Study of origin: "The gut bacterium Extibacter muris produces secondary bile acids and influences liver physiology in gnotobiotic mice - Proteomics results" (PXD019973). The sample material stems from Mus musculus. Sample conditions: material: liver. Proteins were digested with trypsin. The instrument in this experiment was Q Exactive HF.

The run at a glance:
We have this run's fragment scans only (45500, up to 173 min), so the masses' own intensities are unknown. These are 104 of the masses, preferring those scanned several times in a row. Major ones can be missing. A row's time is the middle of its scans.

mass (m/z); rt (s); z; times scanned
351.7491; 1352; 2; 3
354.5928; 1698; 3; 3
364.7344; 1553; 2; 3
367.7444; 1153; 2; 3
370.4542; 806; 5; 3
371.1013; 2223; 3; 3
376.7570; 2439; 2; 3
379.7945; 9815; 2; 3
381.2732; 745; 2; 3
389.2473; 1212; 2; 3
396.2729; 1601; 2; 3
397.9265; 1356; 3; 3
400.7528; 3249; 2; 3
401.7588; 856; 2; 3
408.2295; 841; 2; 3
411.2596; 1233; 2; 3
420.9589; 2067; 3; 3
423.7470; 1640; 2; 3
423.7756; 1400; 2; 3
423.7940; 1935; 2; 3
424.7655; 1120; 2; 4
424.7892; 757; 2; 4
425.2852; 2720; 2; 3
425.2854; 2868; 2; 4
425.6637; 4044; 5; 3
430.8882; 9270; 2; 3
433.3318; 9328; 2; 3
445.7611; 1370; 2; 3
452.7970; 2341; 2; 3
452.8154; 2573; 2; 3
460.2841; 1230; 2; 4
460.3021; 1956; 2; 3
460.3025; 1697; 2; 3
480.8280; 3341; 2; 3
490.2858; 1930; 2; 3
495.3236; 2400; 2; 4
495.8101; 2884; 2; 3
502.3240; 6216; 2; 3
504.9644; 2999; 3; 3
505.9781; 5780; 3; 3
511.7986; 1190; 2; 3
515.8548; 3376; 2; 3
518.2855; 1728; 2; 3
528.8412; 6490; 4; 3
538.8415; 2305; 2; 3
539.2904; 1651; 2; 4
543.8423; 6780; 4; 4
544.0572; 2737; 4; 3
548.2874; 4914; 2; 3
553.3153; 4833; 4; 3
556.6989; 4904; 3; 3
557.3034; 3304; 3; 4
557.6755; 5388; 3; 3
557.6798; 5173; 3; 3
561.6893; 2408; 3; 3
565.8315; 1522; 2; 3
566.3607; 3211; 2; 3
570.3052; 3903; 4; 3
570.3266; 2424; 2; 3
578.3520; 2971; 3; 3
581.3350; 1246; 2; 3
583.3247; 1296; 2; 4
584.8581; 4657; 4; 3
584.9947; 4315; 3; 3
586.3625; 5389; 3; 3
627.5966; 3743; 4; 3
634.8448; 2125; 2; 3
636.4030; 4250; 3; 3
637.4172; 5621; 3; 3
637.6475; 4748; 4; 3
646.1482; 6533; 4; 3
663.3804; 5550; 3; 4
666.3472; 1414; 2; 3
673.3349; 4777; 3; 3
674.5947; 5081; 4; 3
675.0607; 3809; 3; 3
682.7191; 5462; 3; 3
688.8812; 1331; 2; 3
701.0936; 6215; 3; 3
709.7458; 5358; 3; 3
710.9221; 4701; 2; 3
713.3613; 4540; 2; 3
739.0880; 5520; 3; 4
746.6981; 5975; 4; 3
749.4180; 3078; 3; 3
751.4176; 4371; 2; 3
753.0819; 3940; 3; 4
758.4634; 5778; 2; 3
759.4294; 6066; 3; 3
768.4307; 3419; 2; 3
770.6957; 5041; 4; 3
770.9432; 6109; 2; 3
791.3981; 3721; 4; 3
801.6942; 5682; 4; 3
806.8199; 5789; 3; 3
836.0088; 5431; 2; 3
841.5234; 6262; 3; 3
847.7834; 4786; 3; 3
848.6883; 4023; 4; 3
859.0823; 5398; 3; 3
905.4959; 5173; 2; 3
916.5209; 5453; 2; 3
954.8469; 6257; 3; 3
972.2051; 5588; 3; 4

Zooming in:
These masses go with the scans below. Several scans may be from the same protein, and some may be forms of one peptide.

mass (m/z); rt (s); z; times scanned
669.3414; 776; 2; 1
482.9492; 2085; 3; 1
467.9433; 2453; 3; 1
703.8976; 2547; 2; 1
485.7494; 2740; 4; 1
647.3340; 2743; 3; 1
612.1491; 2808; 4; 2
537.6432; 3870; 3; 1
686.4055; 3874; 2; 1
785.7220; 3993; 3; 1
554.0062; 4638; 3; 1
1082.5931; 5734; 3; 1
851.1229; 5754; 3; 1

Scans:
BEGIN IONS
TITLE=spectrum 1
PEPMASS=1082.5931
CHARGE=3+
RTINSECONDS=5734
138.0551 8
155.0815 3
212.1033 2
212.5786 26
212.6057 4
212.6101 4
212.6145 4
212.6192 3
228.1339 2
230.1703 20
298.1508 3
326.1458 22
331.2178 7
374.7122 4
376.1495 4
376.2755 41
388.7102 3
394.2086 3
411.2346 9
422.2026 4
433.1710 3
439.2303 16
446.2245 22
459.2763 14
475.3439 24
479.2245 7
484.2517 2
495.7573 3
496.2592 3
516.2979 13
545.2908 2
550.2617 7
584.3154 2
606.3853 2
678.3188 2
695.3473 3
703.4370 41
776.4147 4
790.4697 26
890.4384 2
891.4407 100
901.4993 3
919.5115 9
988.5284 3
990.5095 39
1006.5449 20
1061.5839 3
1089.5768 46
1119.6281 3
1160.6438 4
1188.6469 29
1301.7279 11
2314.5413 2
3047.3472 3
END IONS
Annotation: none
Call: unassigned

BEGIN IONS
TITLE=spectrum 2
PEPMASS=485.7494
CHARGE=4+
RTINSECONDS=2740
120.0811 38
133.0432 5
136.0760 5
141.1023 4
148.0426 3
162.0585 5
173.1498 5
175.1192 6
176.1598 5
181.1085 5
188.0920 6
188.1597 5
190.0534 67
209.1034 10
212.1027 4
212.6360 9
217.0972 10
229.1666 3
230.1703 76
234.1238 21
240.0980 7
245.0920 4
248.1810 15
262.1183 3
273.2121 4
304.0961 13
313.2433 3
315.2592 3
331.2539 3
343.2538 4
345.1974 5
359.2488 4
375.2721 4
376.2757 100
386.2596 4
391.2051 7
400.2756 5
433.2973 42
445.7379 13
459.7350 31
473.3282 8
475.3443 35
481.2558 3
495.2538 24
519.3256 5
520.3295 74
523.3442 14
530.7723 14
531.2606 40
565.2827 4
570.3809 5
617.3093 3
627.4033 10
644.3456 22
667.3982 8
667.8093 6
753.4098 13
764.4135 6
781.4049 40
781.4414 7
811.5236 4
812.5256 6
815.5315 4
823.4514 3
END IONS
Annotation: 133.0432 = imm C(cam), 230.1703 = cleaved tag, 345.1974 = b1, 359.2488 = y1-NH3, 376.2757 = y1, 391.2051 = b5++, 459.7350 = b6++, 475.3443 = y2, 495.2538 = b7++, 530.7723 = b8++, 531.2606 = b3, 644.3456 = b4, 667.8093 = b10++, 753.4098 = a5, 781.4049 = b5
Call: [+229.1629]-DADLHHAAC[+57.0215]NMVK[+229.1629]
Probability correct: 90%

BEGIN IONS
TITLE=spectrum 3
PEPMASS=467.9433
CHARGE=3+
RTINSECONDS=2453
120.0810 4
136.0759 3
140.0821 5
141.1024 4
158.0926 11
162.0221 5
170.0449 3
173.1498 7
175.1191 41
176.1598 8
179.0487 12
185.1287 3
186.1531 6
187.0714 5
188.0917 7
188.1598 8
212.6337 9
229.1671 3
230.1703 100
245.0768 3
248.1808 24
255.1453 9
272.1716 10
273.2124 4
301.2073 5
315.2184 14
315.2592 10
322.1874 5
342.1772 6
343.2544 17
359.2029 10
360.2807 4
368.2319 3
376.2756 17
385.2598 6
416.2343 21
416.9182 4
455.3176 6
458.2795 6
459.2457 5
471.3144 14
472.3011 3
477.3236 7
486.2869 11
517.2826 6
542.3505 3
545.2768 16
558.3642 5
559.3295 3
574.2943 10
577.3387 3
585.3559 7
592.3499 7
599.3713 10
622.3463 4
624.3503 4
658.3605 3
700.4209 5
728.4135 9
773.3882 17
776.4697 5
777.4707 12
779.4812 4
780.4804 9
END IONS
Annotation: 158.0926 = y1-NH3, 175.1191 = y1, 230.1703 = cleaved tag, 255.1453 = y2-NH3, 272.1716 = y2, 273.2124 = a1, 301.2073 = b1, 315.2184 = y3++, 416.2343 = b2, 517.2826 = a3, 545.2768 = b3, 658.3605 = b4, 773.3882 = b5
Call: [+229.1629]-ADELDK[+229.1629]PR
Probability correct: 99%

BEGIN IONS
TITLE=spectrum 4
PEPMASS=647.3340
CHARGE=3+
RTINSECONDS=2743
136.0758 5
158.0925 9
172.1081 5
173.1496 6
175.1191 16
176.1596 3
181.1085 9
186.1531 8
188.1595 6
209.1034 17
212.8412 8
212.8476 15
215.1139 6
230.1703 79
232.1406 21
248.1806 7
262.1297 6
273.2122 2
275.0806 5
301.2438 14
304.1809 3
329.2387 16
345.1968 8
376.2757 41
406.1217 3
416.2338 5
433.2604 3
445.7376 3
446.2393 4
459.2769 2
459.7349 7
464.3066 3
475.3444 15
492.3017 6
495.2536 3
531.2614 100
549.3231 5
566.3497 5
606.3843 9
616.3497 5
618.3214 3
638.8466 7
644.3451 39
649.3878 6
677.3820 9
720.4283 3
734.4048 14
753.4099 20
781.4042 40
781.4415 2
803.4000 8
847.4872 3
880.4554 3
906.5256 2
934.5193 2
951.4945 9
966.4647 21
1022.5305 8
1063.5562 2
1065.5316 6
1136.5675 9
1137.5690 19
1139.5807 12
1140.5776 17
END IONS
The same neutral mass as scan 2, in a different charge state and at about the same time. Shared peaks include that scan's b1, b3, b4, b5, b6++, b7++, y1 and y2.
Annotation: 230.1703 = cleaved tag, 345.1968 = b1, 376.2757 = y1, 406.1217 = internal C[+57.0215]NM, 416.2338 = b2, 459.7349 = b6++, 475.3444 = y2, 495.2536 = b7++, 531.2614 = b3, 606.3843 = y3, 616.3497 = a4, 644.3451 = b4, 720.4283 = y4, 753.4099 = a5, 781.4042 = b5, 880.4554 = y5, 951.4945 = y6, 1022.5305 = y7
Call: [+229.1629]-DADLHHAAC[+57.0215]NMVK[+229.1629]
Probability correct: 99%
Likely also present: [+229.1629]-VYGQGLSEGR/2 at m/z 647.85, with 175.1191 = y1, 232.1406 = y2, 492.3017 = b2, 549.3231 = b3, 618.3214 = y6, 677.3820 = b4, 734.4048 = b5, 803.4000 = y8, 847.4872 = b6, 934.5193 = b7, 966.4647 = y9, 1063.5562 = b8

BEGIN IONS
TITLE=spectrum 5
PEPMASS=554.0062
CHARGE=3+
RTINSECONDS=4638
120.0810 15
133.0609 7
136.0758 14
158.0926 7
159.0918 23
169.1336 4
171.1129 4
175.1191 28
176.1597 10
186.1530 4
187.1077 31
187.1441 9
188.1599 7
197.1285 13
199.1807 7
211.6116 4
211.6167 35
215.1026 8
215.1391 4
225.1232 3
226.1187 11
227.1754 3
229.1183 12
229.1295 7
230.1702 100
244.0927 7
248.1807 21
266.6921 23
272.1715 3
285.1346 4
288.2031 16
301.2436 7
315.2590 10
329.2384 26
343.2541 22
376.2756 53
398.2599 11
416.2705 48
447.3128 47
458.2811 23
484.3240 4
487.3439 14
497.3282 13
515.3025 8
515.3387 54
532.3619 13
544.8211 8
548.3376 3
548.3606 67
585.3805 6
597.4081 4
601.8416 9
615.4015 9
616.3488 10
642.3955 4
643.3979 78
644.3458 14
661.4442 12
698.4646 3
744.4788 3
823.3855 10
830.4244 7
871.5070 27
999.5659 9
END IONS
Annotation: 187.1077 = internal SV, 187.1441 = internal LT-CO, 197.1285 = internal LT-H2O, 215.1391 = internal LT, 229.1183 = internal LD, 230.1702 = cleaved tag, 244.0927 = internal DQ, 301.2436 = a1, 329.2384 = b1, 376.2756 = y1, 398.2599 = b2-H2O, 416.2705 = b2, 447.3128 = y2, 487.3439 = a3, 497.3282 = b3-H2O, 515.3387 = b3, 548.3606 = y3, 615.4015 = a4, 643.3979 = b4, 661.4442 = y4, 871.5070 = b6, 999.5659 = b7
Call: [+229.1629]-VSVQLDQLTAK[+229.1629]
Probability correct: 99%

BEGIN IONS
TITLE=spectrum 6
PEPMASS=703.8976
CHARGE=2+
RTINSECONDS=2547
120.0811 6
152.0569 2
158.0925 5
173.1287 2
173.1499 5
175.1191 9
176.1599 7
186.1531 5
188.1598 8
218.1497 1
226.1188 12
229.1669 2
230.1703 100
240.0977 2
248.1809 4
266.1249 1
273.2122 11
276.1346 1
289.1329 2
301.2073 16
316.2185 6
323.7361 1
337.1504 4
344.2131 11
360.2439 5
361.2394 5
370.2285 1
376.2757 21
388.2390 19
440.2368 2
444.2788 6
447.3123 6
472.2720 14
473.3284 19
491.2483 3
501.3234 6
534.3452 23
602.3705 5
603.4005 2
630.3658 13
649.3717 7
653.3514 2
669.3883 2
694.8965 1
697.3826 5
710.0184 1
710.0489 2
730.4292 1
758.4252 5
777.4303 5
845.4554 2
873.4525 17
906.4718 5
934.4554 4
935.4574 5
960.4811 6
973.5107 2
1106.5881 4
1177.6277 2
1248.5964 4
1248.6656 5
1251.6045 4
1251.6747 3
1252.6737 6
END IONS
Annotation: 230.1703 = cleaved tag, 273.2122 = a1, 301.2073 = b1, 360.2439 = a2, 370.2285 = b2-H2O, 376.2757 = y1, 388.2390 = b2, 447.3123 = y2, 473.3284 = a3, 501.3234 = b3, 534.3452 = y3, 602.3705 = a4, 630.3658 = b4, 649.3717 = y4, 694.8965 = parent-H2O++, 730.4292 = a5, 758.4252 = b5, 777.4303 = y5, 845.4554 = a6, 873.4525 = b6, 906.4718 = y6, 960.4811 = b7, 1106.5881 = y8
Call: [+229.1629]-ASLEQDSAK[+229.1629]
Probability correct: 99%

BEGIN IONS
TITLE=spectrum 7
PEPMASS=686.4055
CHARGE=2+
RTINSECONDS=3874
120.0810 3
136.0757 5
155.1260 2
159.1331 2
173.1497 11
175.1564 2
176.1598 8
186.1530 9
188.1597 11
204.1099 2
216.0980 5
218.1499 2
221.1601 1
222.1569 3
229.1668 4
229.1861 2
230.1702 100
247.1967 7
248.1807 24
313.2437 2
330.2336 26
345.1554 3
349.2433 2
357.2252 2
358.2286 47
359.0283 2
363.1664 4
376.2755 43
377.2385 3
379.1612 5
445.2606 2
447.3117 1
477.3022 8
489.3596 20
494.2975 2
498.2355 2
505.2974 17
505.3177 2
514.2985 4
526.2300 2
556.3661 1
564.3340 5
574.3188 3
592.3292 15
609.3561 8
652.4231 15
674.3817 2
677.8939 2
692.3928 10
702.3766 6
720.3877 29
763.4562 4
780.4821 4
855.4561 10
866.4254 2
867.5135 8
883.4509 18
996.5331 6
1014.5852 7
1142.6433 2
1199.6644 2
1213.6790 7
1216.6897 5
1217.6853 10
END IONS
Annotation: 120.0810 = imm F, 136.0757 = imm Y, 216.0980 = internal SQ, 230.1702 = cleaved tag, 330.2336 = a1, 345.1554 = internal FSQ-H2O, 358.2286 = b1, 363.1664 = internal FSQ, 376.2755 = y1, 379.1612 = internal SQY, 477.3022 = a2, 489.3596 = y2, 505.2974 = b2, 526.2300 = internal FSQY, 564.3340 = a3, 574.3188 = b3-H2O, 592.3292 = b3, 652.4231 = y3, 677.8939 = parent-NH3++, 692.3928 = a4, 702.3766 = b4-H2O, 720.3877 = b4, 763.4562 = y4-NH3, 780.4821 = y4, 855.4561 = a5, 866.4254 = b5-NH3, 867.5135 = y5, 883.4509 = b5, 996.5331 = b6, 1014.5852 = y6
Call: [+229.1629]-QFSQYIK[+229.1629]
Probability correct: 99%

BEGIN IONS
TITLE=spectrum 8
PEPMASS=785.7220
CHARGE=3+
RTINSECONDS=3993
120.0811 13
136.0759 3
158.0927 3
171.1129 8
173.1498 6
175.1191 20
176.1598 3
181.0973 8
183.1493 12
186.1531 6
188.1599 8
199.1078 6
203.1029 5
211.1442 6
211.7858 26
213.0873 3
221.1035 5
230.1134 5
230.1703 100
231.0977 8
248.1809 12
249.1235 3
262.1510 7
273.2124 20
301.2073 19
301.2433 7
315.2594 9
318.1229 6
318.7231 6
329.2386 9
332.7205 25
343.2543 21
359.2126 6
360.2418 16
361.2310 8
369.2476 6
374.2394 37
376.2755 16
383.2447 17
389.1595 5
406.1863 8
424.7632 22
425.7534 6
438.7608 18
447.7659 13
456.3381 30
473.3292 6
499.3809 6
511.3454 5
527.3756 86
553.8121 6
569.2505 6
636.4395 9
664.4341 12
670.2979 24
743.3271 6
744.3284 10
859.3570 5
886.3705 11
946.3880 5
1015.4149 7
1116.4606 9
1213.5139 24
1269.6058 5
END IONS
Annotation: 120.0811 = imm F, 136.0759 = imm Y, 158.0927 = y1-NH3, 171.1129 = internal TP-CO, 175.1191 = y1, 181.0973 = internal TP-H2O, 199.1078 = internal TP, 203.1029 = internal TE-CO, 213.0873 = internal TE-H2O, 230.1703 = cleaved tag, 231.0977 = internal TE, 249.1235 = internal FT, 315.2594 = a1, 318.1229 = y2-NH3, 332.7205 = b4++, 343.2543 = b1, 374.2394 = b5-H2O++, 383.2447 = b5++, 389.1595 = y3-NH3, 406.1863 = y3, 438.7608 = b6-H2O++, 447.7659 = b6++, 456.3381 = b2, 499.3809 = a3, 527.3756 = b3, 569.2505 = y4, 636.4395 = a4, 664.4341 = b4, 670.2979 = y5, 886.3705 = y7, 1015.4149 = y8, 1116.4606 = y9, 1213.5139 = y10
Call: [+229.1629]-ILAHTEFTPTETDTYAC[+57.0215]R
Probability correct: 99%

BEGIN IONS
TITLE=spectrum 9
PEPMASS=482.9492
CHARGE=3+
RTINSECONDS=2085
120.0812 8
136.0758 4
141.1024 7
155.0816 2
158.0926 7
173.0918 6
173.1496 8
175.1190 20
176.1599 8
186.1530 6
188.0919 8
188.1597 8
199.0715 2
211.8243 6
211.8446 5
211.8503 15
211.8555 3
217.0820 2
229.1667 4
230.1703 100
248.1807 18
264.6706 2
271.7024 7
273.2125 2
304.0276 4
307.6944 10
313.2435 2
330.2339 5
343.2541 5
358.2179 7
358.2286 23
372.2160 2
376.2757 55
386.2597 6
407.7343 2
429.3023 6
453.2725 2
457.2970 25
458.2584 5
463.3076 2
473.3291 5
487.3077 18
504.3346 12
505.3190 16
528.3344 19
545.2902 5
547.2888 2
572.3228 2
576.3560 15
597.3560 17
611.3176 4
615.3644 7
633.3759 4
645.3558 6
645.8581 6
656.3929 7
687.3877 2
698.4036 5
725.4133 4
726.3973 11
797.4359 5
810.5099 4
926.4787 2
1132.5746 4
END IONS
Annotation: 230.1703 = cleaved tag, 307.6944 = b3++, 343.2541 = b1, 372.2160 = b4++, 376.2757 = y1, 407.7343 = b5++, 487.3077 = y2-NH3, 504.3346 = y2, 597.3560 = b3-NH3, 615.3644 = y3-H2O, 633.3759 = y3, 687.3877 = y4-NH3, 725.4133 = b4-H2O, 726.3973 = b4-NH3, 797.4359 = b5-NH3, 926.4787 = b6-NH3
Call: [+229.1629]-LRDEAEQK[+229.1629]
Probability correct: 99%

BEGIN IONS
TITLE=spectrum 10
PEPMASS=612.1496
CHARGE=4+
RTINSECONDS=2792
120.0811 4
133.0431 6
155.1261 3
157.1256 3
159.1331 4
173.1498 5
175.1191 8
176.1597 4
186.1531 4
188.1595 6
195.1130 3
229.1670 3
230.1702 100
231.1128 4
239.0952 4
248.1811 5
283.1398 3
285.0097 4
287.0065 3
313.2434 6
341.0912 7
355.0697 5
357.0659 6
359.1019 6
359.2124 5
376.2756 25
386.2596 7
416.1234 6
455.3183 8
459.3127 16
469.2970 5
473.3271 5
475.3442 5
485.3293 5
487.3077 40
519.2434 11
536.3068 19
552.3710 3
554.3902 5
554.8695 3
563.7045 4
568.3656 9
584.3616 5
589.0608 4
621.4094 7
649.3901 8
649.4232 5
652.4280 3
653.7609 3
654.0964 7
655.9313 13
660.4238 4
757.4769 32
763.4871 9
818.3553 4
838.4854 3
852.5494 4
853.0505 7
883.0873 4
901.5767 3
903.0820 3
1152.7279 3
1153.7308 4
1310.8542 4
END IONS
Annotation: 230.1702 = cleaved tag, 283.1398 = internal PGQ, 376.2756 = y1, 459.3127 = a2, 469.2970 = b2-H2O, 475.3442 = y2, 487.3077 = b2, 552.3710 = internal K[+229.1629]PP, 554.3902 = internal K[+229.1629]PV, 563.7045 = b9+++, 568.3656 = b6++, 584.3616 = b3, 589.0608 = y10+++, 621.4094 = y11+++, 649.4232 = internal K[+229.1629]PPP, 653.7609 = y12+++, 654.0964 = y12+++ 13C, 655.9313 = y8++, 660.4238 = y4, 757.4769 = y5, 883.0873 = y10++, 1310.8542 = y8
Call: [+42.0106]-SK[+229.1629]PPPK[+229.1629]PVK[+229.1629]PGQVK[+229.1629]
Probability correct: 99%

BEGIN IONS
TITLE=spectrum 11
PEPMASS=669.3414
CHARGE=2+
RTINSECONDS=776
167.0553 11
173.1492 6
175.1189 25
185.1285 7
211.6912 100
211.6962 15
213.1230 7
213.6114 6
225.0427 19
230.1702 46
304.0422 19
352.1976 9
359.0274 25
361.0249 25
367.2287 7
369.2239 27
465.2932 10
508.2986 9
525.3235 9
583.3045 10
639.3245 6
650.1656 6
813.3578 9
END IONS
Annotation: 175.1189 = y1, 230.1702 = cleaved tag, 352.1976 = y3-NH3, 367.2287 = b1, 369.2239 = y3, 508.2986 = y4-NH3, 525.3235 = y4, 583.3045 = b3, 813.3578 = b5
Call: [+229.1629]-HTDDDRPPR
Probability correct: 99%

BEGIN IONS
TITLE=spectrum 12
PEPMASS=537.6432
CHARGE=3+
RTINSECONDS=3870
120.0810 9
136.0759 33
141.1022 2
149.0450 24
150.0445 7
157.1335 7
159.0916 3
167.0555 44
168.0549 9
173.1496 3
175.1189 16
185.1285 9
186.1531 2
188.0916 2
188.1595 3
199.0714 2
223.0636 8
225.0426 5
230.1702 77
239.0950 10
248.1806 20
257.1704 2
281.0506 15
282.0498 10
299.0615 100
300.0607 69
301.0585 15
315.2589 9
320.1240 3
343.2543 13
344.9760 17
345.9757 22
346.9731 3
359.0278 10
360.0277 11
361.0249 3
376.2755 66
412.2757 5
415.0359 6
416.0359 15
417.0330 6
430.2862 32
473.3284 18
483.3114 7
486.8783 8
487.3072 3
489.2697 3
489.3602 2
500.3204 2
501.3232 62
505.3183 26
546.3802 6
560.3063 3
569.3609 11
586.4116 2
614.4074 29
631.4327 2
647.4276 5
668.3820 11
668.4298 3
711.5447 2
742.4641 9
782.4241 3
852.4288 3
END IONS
Annotation: 136.0759 = imm Y, 230.1702 = cleaved tag, 315.2589 = a1, 343.2543 = b1, 376.2755 = y1, 412.2757 = b2-H2O, 430.2862 = b2, 473.3284 = a3, 483.3114 = b3-H2O, 487.3072 = y2-H2O, 501.3232 = b3, 505.3183 = y2, 586.4116 = a4, 614.4074 = b4, 668.3820 = y3, 742.4641 = b5, 782.4241 = y4, 852.4288 = y5-NH3
Call: [+229.1629]-LSALQSNYEK[+229.1629]
Probability correct: 99%

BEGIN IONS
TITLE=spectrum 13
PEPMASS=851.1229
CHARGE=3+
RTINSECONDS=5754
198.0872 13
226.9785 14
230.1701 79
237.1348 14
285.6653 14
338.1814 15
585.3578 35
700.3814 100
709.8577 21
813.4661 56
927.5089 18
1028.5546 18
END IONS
Annotation: 230.1701 = cleaved tag, 237.1348 = internal HV, 338.1814 = internal THV, 585.3578 = b3, 700.3814 = b4, 813.4661 = b5, 927.5089 = b6, 1028.5546 = b7
Call: [+229.1629]-NLQDINTLEVAGDIQLTHVQT
Probability correct: 90%

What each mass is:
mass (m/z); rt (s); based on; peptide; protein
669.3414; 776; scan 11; [+229.1629]-HTDDDRPPR; Eif3a
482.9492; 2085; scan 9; [+229.1629]-LRDEAEQK[+229.1629]; Cgnl1
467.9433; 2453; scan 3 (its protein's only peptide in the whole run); [+229.1629]-ADELDK[+229.1629]PR; Cfdp1 (rests on one peptide)
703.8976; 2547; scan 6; [+229.1629]-ASLEQDSAK[+229.1629]; Eea1
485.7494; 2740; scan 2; [+229.1629]-DADLHHAAC[+57.0215]NMVK[+229.1629]; Uncharacterized protein C1orf50 homolog (Q5EBG8)
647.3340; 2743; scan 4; [+229.1629]-DADLHHAAC[+57.0215]NMVK[+229.1629]; Uncharacterized protein C1orf50 homolog (Q5EBG8)
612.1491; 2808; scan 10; [+42.0106]-SK[+229.1629]PPPK[+229.1629]PVK[+229.1629]PGQVK[+229.1629]; Ostf1
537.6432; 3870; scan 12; [+229.1629]-LSALQSNYEK[+229.1629]; Eea1
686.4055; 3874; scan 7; [+229.1629]-QFSQYIK[+229.1629]; Rpl5
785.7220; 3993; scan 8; [+229.1629]-ILAHTEFTPTETDTYAC[+57.0215]R; B2m
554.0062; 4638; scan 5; [+229.1629]-VSVQLDQLTAK[+229.1629]; Eea1
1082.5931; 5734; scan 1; unassigned; -
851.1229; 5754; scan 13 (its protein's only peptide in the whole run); [+229.1629]-NLQDINTLEVAGDIQLTHVQT; Lgals9 (rests on one peptide)

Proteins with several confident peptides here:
- Scans 5, 6 and 12: 3 peptides of Early endosome antigen 1 (Eea1, Q8BL66). These scans cover residues 686-696, 1014-1023 and 1085-1093 of its 1411 residues.